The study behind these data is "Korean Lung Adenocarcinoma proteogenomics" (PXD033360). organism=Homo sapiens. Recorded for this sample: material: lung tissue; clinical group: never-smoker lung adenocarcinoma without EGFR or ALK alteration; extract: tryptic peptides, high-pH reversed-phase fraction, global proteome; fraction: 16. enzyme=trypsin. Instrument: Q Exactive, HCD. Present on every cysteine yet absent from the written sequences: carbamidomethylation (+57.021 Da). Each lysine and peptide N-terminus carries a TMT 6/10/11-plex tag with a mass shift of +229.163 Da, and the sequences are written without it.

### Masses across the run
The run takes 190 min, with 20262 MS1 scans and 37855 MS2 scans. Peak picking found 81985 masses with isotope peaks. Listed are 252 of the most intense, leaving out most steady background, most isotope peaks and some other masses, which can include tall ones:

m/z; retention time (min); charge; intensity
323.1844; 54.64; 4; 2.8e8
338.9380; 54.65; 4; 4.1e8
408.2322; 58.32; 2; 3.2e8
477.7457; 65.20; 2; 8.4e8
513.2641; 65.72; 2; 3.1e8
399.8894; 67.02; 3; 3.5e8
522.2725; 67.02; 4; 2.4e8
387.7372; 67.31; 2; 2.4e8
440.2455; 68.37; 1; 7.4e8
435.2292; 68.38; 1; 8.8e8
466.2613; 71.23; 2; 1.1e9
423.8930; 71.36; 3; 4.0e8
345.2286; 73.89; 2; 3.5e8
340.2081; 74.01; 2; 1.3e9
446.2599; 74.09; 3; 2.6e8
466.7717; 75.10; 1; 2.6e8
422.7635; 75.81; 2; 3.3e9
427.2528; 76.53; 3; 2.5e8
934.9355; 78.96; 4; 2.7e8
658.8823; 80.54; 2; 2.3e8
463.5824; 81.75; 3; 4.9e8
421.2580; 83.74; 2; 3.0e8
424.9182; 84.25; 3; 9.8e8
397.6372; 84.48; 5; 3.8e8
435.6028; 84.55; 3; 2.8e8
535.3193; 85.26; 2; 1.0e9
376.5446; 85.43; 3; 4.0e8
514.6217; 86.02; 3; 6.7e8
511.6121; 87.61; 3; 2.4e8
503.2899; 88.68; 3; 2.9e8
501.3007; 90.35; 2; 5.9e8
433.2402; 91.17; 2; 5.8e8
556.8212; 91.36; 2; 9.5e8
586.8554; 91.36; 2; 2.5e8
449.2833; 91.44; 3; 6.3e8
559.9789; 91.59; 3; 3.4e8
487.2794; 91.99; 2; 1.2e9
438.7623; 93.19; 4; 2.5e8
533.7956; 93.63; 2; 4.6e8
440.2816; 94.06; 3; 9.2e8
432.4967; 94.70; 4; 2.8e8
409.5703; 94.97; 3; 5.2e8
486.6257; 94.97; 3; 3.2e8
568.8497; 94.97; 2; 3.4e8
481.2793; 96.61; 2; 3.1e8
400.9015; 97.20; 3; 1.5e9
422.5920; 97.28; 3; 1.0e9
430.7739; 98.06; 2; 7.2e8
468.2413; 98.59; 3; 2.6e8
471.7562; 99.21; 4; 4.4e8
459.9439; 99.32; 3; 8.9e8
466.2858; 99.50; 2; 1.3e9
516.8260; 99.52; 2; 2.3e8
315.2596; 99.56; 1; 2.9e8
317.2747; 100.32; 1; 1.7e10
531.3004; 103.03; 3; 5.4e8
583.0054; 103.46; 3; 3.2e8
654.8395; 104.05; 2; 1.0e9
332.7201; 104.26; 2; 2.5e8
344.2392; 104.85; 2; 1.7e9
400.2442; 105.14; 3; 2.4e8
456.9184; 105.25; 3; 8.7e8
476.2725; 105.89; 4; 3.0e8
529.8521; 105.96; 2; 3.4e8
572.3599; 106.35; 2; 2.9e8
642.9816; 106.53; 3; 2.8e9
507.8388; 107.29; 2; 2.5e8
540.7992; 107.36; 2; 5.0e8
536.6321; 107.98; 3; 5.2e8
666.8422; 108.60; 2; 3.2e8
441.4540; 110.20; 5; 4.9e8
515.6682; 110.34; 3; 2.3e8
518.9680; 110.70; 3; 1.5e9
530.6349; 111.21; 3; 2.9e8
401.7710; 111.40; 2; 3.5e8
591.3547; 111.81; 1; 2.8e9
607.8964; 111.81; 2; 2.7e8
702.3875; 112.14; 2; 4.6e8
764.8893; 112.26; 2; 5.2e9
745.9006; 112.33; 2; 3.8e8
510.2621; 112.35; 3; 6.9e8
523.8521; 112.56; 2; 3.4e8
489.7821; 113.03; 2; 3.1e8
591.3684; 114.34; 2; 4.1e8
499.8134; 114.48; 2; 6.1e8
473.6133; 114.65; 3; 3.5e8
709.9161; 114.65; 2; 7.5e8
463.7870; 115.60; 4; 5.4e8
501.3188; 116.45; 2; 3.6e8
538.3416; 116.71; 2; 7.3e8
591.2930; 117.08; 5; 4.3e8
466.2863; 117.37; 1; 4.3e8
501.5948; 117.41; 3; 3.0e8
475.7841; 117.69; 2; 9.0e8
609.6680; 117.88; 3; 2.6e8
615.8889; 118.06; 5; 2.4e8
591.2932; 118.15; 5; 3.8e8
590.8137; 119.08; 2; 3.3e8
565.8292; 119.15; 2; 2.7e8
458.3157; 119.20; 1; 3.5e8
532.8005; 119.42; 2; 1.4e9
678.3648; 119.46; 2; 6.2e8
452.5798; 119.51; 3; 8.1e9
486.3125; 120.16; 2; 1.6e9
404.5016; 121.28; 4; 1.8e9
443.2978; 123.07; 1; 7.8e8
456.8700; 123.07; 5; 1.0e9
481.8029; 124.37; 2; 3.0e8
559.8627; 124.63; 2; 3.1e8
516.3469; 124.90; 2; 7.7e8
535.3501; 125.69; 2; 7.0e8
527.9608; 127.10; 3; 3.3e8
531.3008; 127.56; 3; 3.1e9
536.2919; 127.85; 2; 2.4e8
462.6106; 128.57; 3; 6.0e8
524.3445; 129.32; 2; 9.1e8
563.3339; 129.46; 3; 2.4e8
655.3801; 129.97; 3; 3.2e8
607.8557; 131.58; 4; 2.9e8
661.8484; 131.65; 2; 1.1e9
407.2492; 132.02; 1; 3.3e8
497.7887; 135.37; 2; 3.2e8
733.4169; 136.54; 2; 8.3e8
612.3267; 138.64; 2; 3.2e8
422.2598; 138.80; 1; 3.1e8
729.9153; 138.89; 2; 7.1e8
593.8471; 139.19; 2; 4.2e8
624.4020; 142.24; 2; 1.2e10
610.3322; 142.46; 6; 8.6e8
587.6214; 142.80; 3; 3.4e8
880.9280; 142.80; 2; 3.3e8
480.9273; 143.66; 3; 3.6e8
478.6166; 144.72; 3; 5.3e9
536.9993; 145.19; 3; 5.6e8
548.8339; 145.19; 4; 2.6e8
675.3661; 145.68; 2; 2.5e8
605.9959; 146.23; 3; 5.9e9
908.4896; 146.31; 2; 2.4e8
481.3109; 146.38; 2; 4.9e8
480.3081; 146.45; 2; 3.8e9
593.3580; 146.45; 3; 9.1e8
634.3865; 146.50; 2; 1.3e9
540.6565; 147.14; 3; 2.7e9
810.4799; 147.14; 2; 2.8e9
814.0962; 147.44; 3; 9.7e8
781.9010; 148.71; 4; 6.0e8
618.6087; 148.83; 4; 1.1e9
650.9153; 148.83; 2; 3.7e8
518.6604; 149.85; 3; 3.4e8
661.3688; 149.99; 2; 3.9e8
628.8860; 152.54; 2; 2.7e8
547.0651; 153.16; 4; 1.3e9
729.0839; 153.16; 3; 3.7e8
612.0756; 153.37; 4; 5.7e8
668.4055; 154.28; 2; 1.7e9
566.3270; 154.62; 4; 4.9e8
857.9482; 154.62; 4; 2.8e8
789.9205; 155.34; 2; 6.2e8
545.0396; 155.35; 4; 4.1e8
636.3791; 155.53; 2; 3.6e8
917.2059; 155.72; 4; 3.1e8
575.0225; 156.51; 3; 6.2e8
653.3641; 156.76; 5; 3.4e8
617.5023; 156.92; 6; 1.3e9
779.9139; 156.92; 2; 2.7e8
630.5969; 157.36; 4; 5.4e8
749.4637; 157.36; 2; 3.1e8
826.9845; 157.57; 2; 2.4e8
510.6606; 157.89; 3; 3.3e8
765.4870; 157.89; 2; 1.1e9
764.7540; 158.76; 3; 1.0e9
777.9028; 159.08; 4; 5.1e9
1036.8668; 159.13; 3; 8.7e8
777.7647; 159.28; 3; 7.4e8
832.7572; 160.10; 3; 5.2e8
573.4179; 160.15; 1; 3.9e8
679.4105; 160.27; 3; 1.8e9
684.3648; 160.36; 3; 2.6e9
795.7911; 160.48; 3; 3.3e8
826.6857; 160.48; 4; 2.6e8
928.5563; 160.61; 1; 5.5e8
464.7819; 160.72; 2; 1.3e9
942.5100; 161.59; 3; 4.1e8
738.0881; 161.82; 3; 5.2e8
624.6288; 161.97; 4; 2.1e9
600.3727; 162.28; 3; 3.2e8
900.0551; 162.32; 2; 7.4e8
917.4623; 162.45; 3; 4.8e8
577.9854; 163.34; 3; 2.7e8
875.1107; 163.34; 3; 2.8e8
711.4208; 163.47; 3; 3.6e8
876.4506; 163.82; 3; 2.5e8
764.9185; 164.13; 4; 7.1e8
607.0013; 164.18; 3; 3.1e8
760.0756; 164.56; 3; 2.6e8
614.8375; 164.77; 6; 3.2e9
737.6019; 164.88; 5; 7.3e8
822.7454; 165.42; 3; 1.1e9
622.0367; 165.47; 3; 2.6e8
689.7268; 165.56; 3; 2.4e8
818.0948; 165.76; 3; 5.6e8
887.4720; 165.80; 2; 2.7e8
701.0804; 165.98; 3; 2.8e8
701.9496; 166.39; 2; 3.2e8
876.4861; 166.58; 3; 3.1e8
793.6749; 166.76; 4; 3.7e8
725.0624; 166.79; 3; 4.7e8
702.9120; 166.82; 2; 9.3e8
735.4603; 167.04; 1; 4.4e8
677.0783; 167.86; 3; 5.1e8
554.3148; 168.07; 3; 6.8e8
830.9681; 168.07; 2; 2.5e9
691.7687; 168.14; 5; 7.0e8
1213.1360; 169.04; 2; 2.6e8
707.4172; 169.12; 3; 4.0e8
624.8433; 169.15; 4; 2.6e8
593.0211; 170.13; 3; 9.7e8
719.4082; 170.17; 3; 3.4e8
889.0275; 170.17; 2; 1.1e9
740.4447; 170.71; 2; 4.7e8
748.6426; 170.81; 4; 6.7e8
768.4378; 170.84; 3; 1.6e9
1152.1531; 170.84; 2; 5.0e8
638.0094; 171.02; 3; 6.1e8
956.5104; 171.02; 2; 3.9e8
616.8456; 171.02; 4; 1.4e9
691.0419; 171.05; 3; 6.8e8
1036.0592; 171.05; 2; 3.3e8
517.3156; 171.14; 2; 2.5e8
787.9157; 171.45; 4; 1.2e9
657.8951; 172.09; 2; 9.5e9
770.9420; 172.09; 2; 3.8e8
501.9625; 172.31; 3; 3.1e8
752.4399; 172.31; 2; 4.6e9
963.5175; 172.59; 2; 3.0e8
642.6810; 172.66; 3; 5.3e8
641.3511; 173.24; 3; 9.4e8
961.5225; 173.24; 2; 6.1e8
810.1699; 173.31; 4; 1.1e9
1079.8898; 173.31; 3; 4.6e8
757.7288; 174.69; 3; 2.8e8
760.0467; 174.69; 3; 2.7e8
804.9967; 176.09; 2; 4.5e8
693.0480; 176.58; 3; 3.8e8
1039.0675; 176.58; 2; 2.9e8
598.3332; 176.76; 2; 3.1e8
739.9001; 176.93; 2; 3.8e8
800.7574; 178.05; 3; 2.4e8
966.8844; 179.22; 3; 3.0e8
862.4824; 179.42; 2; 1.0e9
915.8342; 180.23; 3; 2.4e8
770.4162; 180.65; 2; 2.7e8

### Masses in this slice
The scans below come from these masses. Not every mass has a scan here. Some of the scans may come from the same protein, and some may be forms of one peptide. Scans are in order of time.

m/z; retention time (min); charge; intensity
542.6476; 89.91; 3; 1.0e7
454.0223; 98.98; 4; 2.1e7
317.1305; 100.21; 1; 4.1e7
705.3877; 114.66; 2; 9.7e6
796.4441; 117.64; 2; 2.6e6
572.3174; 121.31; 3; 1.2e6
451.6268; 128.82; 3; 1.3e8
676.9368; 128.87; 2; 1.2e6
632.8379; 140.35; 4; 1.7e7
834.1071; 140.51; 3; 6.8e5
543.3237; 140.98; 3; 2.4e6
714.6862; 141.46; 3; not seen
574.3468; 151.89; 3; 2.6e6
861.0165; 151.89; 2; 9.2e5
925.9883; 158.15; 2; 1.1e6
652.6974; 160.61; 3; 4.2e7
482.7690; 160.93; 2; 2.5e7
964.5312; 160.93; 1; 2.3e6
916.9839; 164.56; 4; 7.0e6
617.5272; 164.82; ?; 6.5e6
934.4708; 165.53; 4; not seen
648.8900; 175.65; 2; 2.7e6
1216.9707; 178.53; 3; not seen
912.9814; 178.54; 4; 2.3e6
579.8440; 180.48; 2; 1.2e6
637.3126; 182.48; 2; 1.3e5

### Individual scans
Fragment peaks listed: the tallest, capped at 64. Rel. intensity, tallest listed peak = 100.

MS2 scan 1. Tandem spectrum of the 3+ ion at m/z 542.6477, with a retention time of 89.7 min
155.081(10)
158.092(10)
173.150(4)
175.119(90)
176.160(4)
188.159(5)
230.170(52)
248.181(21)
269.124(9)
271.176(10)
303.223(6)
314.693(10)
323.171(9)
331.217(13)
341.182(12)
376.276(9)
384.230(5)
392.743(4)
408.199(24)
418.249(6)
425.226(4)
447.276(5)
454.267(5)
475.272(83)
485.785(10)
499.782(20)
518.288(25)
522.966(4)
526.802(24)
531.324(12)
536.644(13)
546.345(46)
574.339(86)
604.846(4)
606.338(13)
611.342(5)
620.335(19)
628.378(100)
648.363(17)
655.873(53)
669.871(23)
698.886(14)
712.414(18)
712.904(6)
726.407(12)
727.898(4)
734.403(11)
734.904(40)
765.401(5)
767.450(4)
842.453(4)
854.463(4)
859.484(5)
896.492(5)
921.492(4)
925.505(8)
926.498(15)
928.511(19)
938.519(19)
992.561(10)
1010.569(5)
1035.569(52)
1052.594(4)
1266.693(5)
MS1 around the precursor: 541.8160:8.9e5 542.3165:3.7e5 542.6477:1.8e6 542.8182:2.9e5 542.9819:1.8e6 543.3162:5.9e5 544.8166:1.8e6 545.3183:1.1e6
Best hit: TSGVPGNRPGSVIR
ID confidence: 0.99
Peak labels: 155.081 internal-PG; 158.092 y1-17; 175.119 y1; 230.170 tag ion; 269.124 internal-PGN; 271.176 y2-17; 303.223 a1; 314.693 y6^2+; 331.217 b1; 341.182 internal-SGVP; 384.230 y7-17^2+; 392.743 y7^2+; 418.249 b2; 425.226 internal-PGNR; 447.276 a3; 454.267 internal-PGSVI; 475.272 b3; 499.782 b8^2+; 518.288 y10-17^2+; 526.802 y10^2+; 531.324 y5; 536.644 p-18^3+; 546.345 a4; 574.339 b4; 604.846 y12^2+; 620.335 b11^2+; 628.378 y6; 648.363 y13^2+; 669.871 b12^2+; 726.407 b13^2+; 767.450 y7-17; 842.453 b7; 938.519 y9-17; 1035.569 y10-17; 1052.594 y10

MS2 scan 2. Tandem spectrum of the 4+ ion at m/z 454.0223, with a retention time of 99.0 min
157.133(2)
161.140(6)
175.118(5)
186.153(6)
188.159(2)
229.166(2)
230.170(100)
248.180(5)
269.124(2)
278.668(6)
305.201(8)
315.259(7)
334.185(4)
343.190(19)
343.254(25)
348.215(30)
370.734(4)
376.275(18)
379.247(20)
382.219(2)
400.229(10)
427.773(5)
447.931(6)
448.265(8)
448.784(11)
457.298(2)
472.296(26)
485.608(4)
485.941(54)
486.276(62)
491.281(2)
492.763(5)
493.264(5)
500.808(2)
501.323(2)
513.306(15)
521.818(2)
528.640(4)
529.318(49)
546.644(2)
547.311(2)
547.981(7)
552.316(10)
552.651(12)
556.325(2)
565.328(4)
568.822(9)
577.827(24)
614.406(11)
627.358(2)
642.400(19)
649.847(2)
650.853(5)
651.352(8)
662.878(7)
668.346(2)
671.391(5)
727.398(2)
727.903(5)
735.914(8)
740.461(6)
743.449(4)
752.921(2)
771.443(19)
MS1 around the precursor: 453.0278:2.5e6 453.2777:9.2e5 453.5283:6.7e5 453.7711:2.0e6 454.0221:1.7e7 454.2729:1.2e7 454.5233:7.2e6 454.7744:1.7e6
Best hit: LEGLEERPQRK
ID confidence: 0.99
Peak labels: 230.170 tag ion; 305.201 y5^3+; 315.259 a1; 343.254 b1; 348.215 y6^3+; 370.734 y4-17^2+; 376.275 y1; 379.247 y4^2+; 382.219 internal-RPQ; 447.931 y9^3+; 448.265 y9^3+ M+1; 448.784 y5-17^2+; 457.298 y5^2+; 472.296 b2; 501.323 a3; 513.306 y6-17^2+; 521.818 y6^2+; 529.318 b3; 577.827 y7-17^2+; 614.406 a4; 642.400 b4; 662.878 y9-17^2+; 671.391 y9^2+; 727.398 y10-17^2+; 735.914 y10^2+; 740.461 y4-17; 743.449 a5; 771.443 b5

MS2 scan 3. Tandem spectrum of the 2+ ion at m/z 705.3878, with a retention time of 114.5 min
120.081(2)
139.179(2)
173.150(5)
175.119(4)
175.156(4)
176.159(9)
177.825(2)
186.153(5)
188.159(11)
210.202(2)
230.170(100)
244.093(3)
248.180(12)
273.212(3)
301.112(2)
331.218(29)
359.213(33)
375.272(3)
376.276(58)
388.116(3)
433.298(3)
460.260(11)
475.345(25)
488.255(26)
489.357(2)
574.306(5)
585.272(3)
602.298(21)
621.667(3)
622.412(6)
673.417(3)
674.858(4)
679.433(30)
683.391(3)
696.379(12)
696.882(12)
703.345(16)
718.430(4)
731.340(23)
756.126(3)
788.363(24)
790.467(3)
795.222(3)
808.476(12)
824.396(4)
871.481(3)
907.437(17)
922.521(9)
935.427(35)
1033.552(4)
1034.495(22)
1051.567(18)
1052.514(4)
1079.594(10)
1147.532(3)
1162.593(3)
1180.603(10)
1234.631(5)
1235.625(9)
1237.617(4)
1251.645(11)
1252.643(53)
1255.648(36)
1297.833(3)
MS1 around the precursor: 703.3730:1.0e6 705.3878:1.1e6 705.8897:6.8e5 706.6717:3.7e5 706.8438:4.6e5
Best hit: EENEGFVK
ID confidence: 0.99
Peak labels: 120.081 Imm-F; 230.170 tag ion; 244.093 internal-EN; 301.112 internal-NEG; 331.218 a1; 359.213 b1; 376.276 y1; 460.260 a2; 475.345 y2; 488.255 b2; 574.306 a3; 585.272 b3-17; 602.298 b3; 622.412 y3; 679.433 y4; 696.379 p-18^2+; 696.882 p-18^2+ M+1; 703.345 a4; 731.340 b4; 788.363 b5; 790.467 y5-18; 808.476 y5; 907.437 a6; 922.521 y6; 935.427 b6; 1033.552 y7-18; 1034.495 b7; 1051.567 y7

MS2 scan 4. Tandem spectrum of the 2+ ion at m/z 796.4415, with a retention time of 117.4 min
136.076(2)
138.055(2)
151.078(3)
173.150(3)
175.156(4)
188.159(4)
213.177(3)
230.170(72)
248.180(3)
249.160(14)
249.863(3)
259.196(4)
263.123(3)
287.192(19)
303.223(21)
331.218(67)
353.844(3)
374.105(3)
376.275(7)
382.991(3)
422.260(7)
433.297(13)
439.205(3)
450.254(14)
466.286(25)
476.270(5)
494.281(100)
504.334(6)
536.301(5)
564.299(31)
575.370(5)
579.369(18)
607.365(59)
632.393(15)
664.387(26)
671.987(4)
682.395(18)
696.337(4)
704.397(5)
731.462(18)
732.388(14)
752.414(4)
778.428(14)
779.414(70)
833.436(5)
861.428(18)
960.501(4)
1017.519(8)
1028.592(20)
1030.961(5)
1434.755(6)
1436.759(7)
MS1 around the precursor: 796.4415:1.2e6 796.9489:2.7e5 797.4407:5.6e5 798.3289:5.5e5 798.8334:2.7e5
Best hit: GYNPAEVGAAGK
ID confidence: 0.90
Peak labels: 136.076 Imm-Y; 230.170 tag ion; 259.196 a1; 287.192 b1; 376.275 y1; 422.260 a2; 433.297 y2; 450.254 b2; 504.334 y3; 536.301 a3; 564.299 b3; 575.370 y4; 632.393 y5; 704.397 a5; 731.462 y6; 732.388 b5; 833.436 a6; 861.428 b6; 960.501 b7; 1017.519 b8; 1028.592 y9

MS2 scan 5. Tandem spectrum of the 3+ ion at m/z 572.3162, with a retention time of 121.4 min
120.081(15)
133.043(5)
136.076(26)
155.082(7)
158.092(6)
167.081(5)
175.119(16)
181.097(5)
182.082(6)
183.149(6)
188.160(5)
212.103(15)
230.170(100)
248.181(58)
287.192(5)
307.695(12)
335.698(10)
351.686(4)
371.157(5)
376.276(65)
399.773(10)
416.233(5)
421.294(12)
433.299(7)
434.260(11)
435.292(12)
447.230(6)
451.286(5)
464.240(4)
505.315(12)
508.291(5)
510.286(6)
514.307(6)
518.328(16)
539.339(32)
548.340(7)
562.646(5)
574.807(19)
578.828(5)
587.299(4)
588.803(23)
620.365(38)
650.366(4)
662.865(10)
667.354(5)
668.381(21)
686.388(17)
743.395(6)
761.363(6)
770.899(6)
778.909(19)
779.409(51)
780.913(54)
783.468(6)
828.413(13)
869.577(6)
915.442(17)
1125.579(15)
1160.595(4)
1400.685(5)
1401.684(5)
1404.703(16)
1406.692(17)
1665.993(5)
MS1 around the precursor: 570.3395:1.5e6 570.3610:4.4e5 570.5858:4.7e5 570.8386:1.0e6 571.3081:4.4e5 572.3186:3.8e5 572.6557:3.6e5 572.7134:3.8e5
Best hit: GFRPLSCEYK
ID confidence: 0.99
Peak labels: 120.081 Imm-F; 133.043 Imm-C(cam); 136.076 Imm-Y; 230.170 tag ion; 287.192 b1; 335.698 b4-17^2+; 376.276 y1; 434.260 b2; 539.339 y2; 588.803 b8^2+; 650.366 y3-18; 668.381 y3; 783.468 b5-17; 828.413 y4; 915.442 y5; 1125.579 y7

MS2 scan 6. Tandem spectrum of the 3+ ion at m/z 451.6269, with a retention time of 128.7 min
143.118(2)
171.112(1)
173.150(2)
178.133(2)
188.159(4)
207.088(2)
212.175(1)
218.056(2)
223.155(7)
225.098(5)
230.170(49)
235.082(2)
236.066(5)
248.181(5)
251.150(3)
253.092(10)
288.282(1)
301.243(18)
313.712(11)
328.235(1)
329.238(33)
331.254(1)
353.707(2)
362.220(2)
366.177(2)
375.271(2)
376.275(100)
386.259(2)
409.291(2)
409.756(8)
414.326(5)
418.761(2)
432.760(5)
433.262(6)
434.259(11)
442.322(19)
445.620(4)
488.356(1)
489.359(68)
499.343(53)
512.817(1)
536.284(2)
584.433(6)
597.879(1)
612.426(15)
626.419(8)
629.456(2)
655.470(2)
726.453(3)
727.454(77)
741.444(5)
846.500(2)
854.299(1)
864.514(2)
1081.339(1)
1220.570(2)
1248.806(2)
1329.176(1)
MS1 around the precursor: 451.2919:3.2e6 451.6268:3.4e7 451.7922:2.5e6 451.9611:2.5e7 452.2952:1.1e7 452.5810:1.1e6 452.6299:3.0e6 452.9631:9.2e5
Best hit: VIGIDHIK
ID confidence: 0.99
Peak labels: 143.118 internal-IG-28; 171.112 internal-IG; 223.155 internal-HI-28; 225.098 internal-DH-28; 230.170 tag ion; 251.150 internal-HI; 253.092 internal-DH; 301.243 a1; 313.712 y3^2+; 329.238 b1; 362.220 y4-18^2+; 366.177 internal-IDH; 376.275 y1; 414.326 a2; 418.761 y5-18^2+; 432.760 b6^2+; 442.322 b2; 445.620 p-18^3+; 489.359 y2; 499.343 b3; 512.817 y7^2+; 584.433 a4; 612.426 b4; 626.419 y3; 727.454 b5; 741.444 y4; 846.500 b6-18; 864.514 b6

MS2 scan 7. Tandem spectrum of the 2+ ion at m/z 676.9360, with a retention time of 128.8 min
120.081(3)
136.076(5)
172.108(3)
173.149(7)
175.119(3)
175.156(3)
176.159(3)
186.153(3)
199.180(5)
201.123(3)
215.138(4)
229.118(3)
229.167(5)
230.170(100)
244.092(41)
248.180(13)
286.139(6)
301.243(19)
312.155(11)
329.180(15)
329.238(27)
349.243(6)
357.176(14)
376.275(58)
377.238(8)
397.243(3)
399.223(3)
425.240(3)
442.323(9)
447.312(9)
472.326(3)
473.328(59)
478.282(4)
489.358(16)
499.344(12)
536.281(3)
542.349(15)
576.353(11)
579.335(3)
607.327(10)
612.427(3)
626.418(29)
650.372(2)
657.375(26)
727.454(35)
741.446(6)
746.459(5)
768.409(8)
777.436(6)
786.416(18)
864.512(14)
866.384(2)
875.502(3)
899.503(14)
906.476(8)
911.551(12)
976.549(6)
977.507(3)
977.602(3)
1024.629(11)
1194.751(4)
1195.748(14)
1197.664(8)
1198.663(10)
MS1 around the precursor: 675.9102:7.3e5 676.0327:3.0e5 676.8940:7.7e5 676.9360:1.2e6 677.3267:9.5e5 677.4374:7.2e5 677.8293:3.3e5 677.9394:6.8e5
The same neutral mass as scan 6, in a different charge state and at about the same time. Recurring here: scan 6's b3, b4, b5, b6, y1, y2, y3 and y4.
Best hit: VIGIDHIK
ID confidence: 0.99
Peak labels: 230.170 tag ion; 286.139 internal-GID; 301.243 a1; 329.238 b1; 376.275 y1; 399.223 internal-IGID; 442.323 b2; 489.358 y2; 499.344 b3; 612.427 b4; 626.418 y3; 727.454 b5; 741.446 y4; 864.512 b6; 911.551 y6; 977.602 b7; 1024.629 y7

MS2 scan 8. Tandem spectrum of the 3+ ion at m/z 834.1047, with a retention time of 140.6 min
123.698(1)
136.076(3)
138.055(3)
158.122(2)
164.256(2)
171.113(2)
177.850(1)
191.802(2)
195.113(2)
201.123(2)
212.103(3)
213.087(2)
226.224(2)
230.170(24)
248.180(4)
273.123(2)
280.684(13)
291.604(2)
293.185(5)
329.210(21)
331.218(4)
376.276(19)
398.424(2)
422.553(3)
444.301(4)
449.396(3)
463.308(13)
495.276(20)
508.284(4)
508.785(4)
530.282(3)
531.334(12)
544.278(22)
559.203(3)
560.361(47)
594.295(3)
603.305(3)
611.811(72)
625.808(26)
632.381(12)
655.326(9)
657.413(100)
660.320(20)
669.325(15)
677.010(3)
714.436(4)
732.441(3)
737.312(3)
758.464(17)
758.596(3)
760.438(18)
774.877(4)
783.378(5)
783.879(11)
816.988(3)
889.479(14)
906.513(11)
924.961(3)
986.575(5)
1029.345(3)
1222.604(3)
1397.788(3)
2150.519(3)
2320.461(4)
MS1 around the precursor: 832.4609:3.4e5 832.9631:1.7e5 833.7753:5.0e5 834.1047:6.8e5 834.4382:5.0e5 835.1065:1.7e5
Best hit: TLSTQEM[Oxidation]DYSLDITPPSK
ID confidence: 0.99
Peak labels: 136.076 Imm-Y; 195.113 internal-PP; 201.123 internal-LS; 230.170 tag ion; 280.684 y3^2+; 329.210 y4^2+; 331.218 b1; 376.276 y1; 444.301 b2; 463.308 y2; 531.334 b3; 560.361 y3; 632.381 b4; 657.413 y4; 732.441 a5; 758.464 y5; 760.438 b5; 889.479 b6; 986.575 y7

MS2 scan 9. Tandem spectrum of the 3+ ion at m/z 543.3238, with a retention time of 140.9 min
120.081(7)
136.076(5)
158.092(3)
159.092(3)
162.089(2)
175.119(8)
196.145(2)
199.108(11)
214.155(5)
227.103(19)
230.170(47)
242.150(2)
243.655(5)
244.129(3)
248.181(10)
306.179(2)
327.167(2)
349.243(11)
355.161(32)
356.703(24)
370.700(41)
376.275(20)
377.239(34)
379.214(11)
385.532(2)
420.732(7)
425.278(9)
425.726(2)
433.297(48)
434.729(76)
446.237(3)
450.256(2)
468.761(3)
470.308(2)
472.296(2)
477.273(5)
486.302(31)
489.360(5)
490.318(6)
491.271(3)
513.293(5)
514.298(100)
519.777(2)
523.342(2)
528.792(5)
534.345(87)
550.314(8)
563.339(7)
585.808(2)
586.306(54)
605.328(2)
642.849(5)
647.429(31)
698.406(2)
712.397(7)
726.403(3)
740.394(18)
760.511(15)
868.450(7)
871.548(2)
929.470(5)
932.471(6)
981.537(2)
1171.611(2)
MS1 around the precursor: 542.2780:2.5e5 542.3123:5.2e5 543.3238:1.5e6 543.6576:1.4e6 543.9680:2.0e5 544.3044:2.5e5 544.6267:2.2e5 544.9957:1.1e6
Best hit: FHPEQLITGK
ID confidence: 0.99
Peak labels: 120.081 Imm-F; 199.108 internal-PE-28; 214.155 internal-QL-28; 227.103 internal-PE; 230.170 tag ion; 242.150 internal-QL; 306.179 b3^2+; 349.243 a1; 355.161 internal-PEQ; 370.700 b4^2+; 376.275 y1; 377.239 b1; 425.726 b5-18^2+; 433.297 y2; 434.729 b5^2+; 486.302 a2; 491.271 b6^2+; 514.298 b2; 534.345 y3; 647.429 y4; 712.397 a4; 740.394 b4; 760.511 y5; 868.450 b5; 871.548 y6-17; 981.537 b6

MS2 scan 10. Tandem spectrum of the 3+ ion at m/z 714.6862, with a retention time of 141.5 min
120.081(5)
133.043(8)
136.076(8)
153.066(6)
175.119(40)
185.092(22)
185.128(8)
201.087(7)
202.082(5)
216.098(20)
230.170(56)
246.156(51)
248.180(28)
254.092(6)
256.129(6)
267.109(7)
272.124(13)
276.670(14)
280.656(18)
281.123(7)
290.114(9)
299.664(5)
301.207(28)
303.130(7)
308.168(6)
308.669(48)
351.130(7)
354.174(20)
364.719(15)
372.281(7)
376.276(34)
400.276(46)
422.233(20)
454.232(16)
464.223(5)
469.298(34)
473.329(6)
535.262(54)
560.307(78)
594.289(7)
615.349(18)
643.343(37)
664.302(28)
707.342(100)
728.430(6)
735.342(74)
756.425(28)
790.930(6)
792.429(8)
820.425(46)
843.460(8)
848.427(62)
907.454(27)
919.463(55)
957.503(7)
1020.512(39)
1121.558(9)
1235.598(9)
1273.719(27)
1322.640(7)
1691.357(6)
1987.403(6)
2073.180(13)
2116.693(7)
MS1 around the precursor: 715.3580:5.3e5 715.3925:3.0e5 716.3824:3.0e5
Best hit: AVCM[Oxidation]LSNTTAIAEAW[Dioxidation]AR
ID confidence: 0.90
Peak labels: 133.043 Imm-C(cam); 175.119 y1; 185.128 internal-AI; 201.087 internal-AE; 202.082 internal-SN; 216.098 internal-NT; 230.170 tag ion; 246.156 y2; 272.124 internal-AEA; 290.114 internal-AW[Dioxidation]; 301.207 b1; 303.130 internal-SNT; 372.281 a2; 400.276 b2; 464.223 y3; 535.262 y4; 560.307 b3; 643.343 b4-64; 664.302 y5; 707.342 b4; 735.342 y6; 756.425 b5-64; 792.429 a5; 820.425 b5; 843.460 b6-64; 848.427 y7; 907.454 b6; 919.463 y8; 957.503 b7-64; 1020.512 y9; 1121.558 y10; 1235.598 y11; 1322.640 y12

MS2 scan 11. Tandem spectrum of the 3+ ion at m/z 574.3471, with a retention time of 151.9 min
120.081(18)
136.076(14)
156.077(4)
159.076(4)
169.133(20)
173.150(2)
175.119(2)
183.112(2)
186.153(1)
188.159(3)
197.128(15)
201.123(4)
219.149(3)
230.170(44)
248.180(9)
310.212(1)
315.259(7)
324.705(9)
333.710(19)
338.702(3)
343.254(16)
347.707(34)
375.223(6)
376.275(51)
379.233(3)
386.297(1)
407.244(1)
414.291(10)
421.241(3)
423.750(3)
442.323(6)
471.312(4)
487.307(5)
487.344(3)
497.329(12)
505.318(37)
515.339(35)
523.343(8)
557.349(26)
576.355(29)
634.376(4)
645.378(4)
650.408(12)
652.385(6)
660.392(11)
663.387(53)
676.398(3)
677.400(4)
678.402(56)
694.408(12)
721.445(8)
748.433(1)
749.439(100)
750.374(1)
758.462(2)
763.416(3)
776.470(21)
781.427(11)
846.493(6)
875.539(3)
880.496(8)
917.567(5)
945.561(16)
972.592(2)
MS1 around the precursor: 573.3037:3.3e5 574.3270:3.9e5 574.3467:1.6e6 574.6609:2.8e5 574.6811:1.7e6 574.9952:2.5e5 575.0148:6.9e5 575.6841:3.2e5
Best hit: LATYAPVISAEK
ID confidence: 0.99
Peak labels: 136.076 Imm-Y; 159.076 internal-SA; 169.133 internal-PV-28; 183.112 internal-IS-18; 197.128 internal-PV; 201.123 internal-IS; 230.170 tag ion; 310.212 internal-PVI; 315.259 a1; 343.254 b1; 376.275 y1; 386.297 a2; 414.291 b2; 487.307 y2-18; 487.344 a3; 497.329 b3-18; 505.318 y2; 515.339 b3; 576.355 y3; 645.378 y4-18; 650.408 a4; 660.392 b4-18; 663.387 y4; 678.402 b4; 721.445 a5; 749.439 b5; 758.462 y5-18; 776.470 y5; 846.493 b6; 875.539 y6; 917.567 a7; 945.561 b7; 972.592 y7

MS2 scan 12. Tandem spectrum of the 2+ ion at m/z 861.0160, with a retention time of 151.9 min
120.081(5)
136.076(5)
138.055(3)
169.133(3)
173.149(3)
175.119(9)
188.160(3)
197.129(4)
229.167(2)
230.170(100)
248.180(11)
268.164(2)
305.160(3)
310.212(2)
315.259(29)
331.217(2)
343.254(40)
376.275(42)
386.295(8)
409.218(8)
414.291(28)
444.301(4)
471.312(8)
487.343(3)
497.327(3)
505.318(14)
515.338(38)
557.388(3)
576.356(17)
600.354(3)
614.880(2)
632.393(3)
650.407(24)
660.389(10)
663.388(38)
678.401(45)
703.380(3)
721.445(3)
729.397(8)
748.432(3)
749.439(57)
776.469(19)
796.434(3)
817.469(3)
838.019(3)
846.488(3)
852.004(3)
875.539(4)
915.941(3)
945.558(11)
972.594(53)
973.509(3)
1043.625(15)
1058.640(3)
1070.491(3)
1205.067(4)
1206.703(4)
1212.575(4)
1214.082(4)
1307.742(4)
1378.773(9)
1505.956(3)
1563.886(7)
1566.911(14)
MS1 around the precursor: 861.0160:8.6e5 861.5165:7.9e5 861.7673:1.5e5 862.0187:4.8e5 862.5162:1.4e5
Same neutral mass as scan 11, in a different charge state and at about the same time. Recurring here: scan 11's b7, y1, y2, y3, y4, y5, y6 and y7.
Best hit: LATYAPVISAEK
ID confidence: 0.99
Peak labels: 136.076 Imm-Y; 169.133 internal-PV-28; 197.129 internal-PV; 230.170 tag ion; 268.164 internal-APV; 310.212 internal-PVI; 315.259 a1; 343.254 b1; 376.275 y1; 386.295 a2; 414.291 b2; 487.343 a3; 497.327 b3-18; 505.318 y2; 515.338 b3; 576.356 y3; 650.407 a4; 660.389 b4-18; 663.388 y4; 678.401 b4; 721.445 a5; 749.439 b5; 776.469 y5; 846.488 b6; 852.004 p-18^2+; 875.539 y6; 945.558 b7; 972.594 y7; 1043.625 y8; 1058.640 b8; 1206.703 y9; 1307.742 y10; 1378.773 y11

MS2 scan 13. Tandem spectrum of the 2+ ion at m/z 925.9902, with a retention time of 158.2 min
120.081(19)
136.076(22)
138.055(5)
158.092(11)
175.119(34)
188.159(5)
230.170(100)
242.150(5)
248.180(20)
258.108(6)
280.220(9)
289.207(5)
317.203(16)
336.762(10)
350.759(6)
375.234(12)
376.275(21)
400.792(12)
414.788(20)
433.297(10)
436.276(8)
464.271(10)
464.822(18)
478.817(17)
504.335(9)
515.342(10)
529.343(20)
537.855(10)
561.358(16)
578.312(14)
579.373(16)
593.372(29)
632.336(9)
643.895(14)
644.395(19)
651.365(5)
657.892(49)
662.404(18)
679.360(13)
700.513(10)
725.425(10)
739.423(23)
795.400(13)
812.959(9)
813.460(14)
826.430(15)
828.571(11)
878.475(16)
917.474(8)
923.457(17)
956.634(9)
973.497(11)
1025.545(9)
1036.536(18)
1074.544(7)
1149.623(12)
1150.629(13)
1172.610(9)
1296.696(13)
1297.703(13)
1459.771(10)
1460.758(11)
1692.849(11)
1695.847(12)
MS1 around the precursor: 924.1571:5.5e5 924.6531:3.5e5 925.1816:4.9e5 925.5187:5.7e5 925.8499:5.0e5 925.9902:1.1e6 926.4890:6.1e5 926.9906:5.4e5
Best hit: SFNTFFSETGAGK
ID confidence: 0.99
Peak labels: 120.081 Imm-F; 230.170 tag ion; 289.207 a1; 317.203 b1; 376.275 y1; 433.297 y2; 436.276 a2; 464.271 b2; 504.335 y3; 561.358 y4; 578.312 b3; 644.395 y5-18; 651.365 a4; 662.404 y5; 679.360 b4; 826.430 b5; 878.475 y7; 917.474 p-17^2+; 973.497 b6; 1025.545 y8; 1172.610 y9

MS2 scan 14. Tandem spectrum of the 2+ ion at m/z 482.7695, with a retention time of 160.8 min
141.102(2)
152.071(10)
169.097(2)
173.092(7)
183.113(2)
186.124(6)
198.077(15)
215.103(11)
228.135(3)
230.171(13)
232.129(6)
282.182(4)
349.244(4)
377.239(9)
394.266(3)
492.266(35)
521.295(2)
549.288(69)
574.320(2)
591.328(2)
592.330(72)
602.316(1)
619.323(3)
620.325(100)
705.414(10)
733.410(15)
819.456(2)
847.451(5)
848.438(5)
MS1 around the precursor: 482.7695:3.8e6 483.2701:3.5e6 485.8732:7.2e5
Best hit: FDGALNV
ID confidence: 0.99
Peak labels: 215.103 y2-17; 228.135 internal-LN; 230.171 tag ion; 232.129 y2; 349.244 a1; 377.239 b1; 492.266 b2; 521.295 a3; 549.288 b3; 592.330 a4; 602.316 b4-18; 620.325 b4; 705.414 a5; 733.410 b5; 819.456 a6; 847.451 b6

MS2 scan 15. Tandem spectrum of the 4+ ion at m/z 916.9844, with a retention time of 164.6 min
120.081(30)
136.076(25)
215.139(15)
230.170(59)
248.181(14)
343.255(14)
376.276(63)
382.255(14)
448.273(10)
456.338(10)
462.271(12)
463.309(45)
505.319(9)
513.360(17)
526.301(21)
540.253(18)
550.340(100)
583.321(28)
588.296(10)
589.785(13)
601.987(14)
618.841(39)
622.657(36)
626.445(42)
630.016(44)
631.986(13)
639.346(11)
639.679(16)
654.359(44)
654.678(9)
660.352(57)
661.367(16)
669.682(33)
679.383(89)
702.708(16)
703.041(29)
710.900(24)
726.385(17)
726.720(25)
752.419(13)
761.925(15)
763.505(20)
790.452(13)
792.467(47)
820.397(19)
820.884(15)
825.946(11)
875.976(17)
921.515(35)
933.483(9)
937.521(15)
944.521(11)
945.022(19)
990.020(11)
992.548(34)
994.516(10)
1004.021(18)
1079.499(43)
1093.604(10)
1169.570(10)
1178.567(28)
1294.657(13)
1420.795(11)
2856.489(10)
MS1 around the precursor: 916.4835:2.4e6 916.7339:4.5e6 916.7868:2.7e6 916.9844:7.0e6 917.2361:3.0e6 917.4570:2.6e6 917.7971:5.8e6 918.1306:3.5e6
Best hit: LLGIHCQNAALTEM[Oxidation]CLVAFGNLAELESSK isolated at M+1
ID confidence: 0.85
Also possible: LLGIHCQNAALTEM[Oxidation]CLVAFGN[Deamidated]LAELESSK, probability 0.05
Peak labels (top candidate): 120.081 Imm-F; 215.139 internal-LT; 230.170 tag ion; 343.255 b1; 376.276 y1; 382.255 b5^2+; 456.338 b2; 462.271 b6^2+; 463.309 y2; 513.360 b3; 526.301 b7^2+; 550.340 y3; 583.321 b8^2+; 618.841 b9^2+; 626.445 b4; 654.359 b10^2+; 661.367 y4-18; 679.383 y4; 710.900 b11^2+; 752.419 b12-18^2+; 763.505 b5; 792.467 y5; 825.946 b13^2+; 921.515 y6; 992.548 y7; 1420.795 b11

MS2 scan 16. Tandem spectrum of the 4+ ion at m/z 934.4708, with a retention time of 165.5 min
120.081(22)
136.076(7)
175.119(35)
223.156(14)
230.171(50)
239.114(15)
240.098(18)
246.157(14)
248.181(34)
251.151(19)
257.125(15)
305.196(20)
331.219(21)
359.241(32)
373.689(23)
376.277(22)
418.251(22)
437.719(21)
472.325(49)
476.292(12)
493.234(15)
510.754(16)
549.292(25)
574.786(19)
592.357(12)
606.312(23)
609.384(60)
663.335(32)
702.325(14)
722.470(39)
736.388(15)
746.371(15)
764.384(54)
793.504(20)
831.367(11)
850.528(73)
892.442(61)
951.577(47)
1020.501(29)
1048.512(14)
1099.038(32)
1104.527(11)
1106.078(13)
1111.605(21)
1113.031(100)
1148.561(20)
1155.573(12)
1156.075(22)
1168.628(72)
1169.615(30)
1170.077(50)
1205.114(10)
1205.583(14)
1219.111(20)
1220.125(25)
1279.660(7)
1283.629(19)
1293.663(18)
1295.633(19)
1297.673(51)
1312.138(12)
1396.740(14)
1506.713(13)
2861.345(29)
Best hit: TSMGGTQQQFVEGVRMEEIVEGCTGALHILAR isolated at M+1
ID confidence: 0.99
Peak labels: 120.081 Imm-F; 175.119 y1; 223.156 internal-LH-28; 230.171 tag ion; 246.157 y2; 251.151 internal-LH; 257.125 internal-QQ; 305.196 y5^2+; 331.219 b1; 359.241 y3; 418.251 b2; 472.325 y4; 476.292 y9^2+; 549.292 b3; 592.357 y5-17; 606.312 b4; 609.384 y5; 663.335 b5; 722.470 y6; 736.388 a6; 746.371 b6-18; 764.384 b6; 793.504 y7; 850.528 y8; 892.442 b7; 951.577 y9; 1020.501 b8; 1048.512 b17^2+; 1104.527 b18-17^2+; 1106.078 y20^2+; 1111.605 y10; 1113.031 b18^2+; 1148.561 b9; 1168.628 y11; 1219.111 b20^2+; 1220.125 y22^2+; 1279.660 y12-18; 1283.629 b21^2+; 1293.663 y23^2+; 1295.633 b10; 1297.673 y12; 1312.138 b22^2+; 1396.740 y13; 1506.713 b26^2+

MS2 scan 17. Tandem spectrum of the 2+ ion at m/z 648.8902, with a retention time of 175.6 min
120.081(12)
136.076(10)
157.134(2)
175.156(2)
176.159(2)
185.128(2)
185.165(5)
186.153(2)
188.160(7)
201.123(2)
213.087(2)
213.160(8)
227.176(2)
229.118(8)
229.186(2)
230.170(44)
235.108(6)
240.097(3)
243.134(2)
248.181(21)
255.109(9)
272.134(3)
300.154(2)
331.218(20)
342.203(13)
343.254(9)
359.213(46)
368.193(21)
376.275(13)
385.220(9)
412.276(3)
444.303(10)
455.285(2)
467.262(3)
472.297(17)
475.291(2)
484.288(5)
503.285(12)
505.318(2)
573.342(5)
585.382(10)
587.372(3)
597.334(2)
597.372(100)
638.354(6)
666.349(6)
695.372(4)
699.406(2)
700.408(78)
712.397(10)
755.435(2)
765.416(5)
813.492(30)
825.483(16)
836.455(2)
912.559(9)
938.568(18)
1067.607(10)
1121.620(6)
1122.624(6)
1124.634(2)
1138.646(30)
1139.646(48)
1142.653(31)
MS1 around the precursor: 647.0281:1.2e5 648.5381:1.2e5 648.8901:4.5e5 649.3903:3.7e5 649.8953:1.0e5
Best hit: EIIDLVLD[Dehydrated]R
ID confidence: 0.85
Peak labels: 185.165 internal-LV-28; 201.123 internal-ID-28; 213.160 internal-LV; 227.176 internal-II; 229.118 internal-ID; 230.170 tag ion; 255.109 y2-17; 272.134 y2; 331.218 a1; 342.203 internal-IID; 359.213 b1; 368.193 y3-17; 385.220 y3; 444.303 a2; 455.285 internal-IIDL; 467.262 y4-17; 472.297 b2; 484.288 y4; 585.382 b3; 597.372 y5; 695.372 y6-17; 700.408 b4; 712.397 y6; 813.492 b5; 825.483 y7; 912.559 b6; 938.568 y8

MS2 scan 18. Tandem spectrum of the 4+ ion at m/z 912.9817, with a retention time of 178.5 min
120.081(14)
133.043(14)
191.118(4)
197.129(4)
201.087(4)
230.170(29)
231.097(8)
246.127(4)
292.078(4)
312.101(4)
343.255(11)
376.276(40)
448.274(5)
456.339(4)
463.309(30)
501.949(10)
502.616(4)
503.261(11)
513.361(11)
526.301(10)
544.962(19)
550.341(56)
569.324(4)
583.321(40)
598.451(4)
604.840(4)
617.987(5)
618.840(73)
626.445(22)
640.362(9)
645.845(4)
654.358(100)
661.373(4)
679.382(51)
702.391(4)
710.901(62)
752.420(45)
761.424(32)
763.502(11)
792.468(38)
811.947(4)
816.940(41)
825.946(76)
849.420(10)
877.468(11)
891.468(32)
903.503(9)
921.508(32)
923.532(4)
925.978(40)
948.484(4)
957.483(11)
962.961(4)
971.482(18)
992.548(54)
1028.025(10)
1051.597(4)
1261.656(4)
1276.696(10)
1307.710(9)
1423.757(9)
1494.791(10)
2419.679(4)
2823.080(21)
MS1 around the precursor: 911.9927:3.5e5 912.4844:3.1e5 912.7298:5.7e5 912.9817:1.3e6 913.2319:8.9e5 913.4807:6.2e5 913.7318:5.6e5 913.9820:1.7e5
Best hit: LLGIHCQNAALTEMCLVAFGNLAELESSK isolated at M+1
ID confidence: 0.99
Peak labels: 120.081 Imm-F; 133.043 Imm-C(cam); 201.087 internal-AE; 230.170 tag ion; 231.097 internal-TE; 292.078 internal-MC; 343.255 b1; 376.276 y1; 456.339 b2; 463.309 y2; 513.361 b3; 526.301 b7^2+; 550.341 y3; 583.321 b8^2+; 598.451 a4; 618.840 b9^2+; 626.445 b4; 645.845 b10-17^2+; 654.358 b10^2+; 661.373 y4-18; 679.382 y4; 702.391 b11-17^2+; 710.901 b11^2+; 752.420 b12-18^2+; 761.424 b12^2+; 763.502 b5; 792.468 y5; 816.940 b13-18^2+; 825.946 b13^2+; 891.468 b14^2+; 903.503 y6-18; 921.508 y6; 923.532 b6; 962.961 b15-17^2+; 971.482 b15^2+; 992.548 y7; 1028.025 b16^2+; 1051.597 b7; 1276.696 y10; 1307.710 b10; 1423.757 y11; 1494.791 y12

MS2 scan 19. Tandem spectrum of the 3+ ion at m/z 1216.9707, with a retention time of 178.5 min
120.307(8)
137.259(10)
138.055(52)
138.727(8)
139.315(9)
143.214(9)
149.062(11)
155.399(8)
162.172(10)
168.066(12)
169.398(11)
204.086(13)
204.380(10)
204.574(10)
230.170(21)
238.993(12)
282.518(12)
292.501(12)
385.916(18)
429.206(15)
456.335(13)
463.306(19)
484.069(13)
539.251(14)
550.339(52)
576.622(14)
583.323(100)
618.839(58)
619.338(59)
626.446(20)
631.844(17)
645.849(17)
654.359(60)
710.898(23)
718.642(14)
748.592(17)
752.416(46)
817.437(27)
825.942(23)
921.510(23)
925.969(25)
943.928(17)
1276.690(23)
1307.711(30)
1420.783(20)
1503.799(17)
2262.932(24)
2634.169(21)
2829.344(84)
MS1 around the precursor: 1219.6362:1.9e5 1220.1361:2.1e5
Best hit: LLGIHCQNAALTEMCLVAFGNLAELESSK isolated at M+1
ID confidence: 0.90
Peak labels: 230.170 tag ion; 456.335 b2; 463.306 y2; 550.339 y3; 583.323 b8^2+; 618.839 b9^2+; 619.338 b9^2+ M+1; 626.446 b4; 645.849 b10-17^2+; 654.359 b10^2+; 710.898 b11^2+; 752.416 b12-18^2+; 817.437 b13-17^2+; 825.942 b13^2+; 921.510 y6; 1276.690 y10; 1307.711 b10; 1420.783 b11

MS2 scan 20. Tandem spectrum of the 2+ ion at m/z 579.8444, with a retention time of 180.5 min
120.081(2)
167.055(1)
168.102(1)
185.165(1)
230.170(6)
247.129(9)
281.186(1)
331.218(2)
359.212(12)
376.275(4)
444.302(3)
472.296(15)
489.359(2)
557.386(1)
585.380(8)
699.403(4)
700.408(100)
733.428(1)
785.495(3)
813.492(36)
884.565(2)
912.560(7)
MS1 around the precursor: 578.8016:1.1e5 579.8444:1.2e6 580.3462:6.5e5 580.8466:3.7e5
Against scan 17, the neutral mass is about 138.09 Da lighter. Recurring here: that scan's b1, b2, b3, b4, b5 and b6. Shifted by that mass: scan 17's y3 to 247.129 (y2 here).
Best hit: EIIDLVLD
ID confidence: 0.99
Peak labels: 230.170 tag ion; 247.129 y2; 331.218 a1; 359.212 b1; 444.302 a2; 472.296 b2; 557.386 a3; 585.380 b3; 700.408 b4; 785.495 a5; 813.492 b5; 884.565 a6; 912.560 b6

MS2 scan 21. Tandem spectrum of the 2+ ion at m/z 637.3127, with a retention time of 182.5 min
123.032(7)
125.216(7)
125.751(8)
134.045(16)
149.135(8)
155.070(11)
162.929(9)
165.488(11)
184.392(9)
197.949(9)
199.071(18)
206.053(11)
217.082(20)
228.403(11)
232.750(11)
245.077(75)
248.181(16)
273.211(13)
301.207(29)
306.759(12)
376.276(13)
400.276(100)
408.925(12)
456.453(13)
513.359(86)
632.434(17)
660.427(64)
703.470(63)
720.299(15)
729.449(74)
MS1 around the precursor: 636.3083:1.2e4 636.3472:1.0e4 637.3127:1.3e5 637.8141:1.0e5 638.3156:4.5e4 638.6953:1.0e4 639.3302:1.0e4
Best hit: unidentified

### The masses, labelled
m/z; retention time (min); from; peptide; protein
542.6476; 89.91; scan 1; TSGVPGNRPGSVIR; SPAG9
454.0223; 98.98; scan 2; LEGLEERPQRK; PSMA1
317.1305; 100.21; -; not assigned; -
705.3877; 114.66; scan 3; EENEGFVK; SPAG9
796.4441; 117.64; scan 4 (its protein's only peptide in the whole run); GYNPAEVGAAGK; EIF2B5 (rests on one peptide)
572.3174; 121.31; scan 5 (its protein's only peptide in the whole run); GFRPLSCEYK; ITGA8 (rests on one peptide)
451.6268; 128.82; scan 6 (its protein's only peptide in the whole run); VIGIDHIK; PCMT1 (rests on one peptide)
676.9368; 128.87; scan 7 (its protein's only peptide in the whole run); VIGIDHIK; PCMT1 (rests on one peptide)
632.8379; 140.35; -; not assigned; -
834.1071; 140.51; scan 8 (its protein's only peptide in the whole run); TLSTQEM[Oxidation]DYSLDITPPSK; TC2N (rests on one peptide)
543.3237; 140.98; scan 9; FHPEQLITGK; TUBA1A (or a close relative)
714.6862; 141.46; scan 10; AVCM[Oxidation]LSNTTAIAEAW[Dioxidation]AR; TUBA1A (or a close relative)
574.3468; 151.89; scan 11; LATYAPVISAEK; TUBA1A (or a close relative)
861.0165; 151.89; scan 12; LATYAPVISAEK; TUBA1A (or a close relative)
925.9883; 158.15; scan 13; SFNTFFSETGAGK; TUBA1A (or a close relative)
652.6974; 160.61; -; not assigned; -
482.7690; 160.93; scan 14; FDGALNV; TUBA1A (or a close relative)
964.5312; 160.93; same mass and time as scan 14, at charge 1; FDGALNV; TUBA1A (or a close relative)
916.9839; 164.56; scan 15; LLGIHCQNAALTEM[Oxidation]CLVAFGNLAELESSK isolated at M+1; RAP1GDS1
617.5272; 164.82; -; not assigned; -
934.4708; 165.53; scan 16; TSMGGTQQQFVEGVRMEEIVEGCTGALHILAR isolated at M+1; CTNNB1
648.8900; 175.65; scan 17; EIIDLVLD[Dehydrated]R; TUBA1A (or a close relative)
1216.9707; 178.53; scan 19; LLGIHCQNAALTEMCLVAFGNLAELESSK isolated at M+1; RAP1GDS1
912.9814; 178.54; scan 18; LLGIHCQNAALTEMCLVAFGNLAELESSK isolated at M+1; RAP1GDS1
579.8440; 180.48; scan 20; EIIDLVLD; TUBA1A (or a close relative)
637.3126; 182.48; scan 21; not assigned; -

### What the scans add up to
- Scans 1 and 3: 2 peptides of C-Jun-amino-terminal kinase-interacting protein 4 (SPAG9, O60271). These scans cover residues 296-303 and 1178-1191 of its 1321 residues.
- Scans 9, 10, 11, 12, 13, 14, 17 and 20: 7 peptides of Tubulin alpha-1A chain (TUBA1A, Q71U36). These scans cover residues 48-60, 87-96, 113-121, 244-250, 269-280 and 374-390 of its 451 residues. Each could also come from a close relative.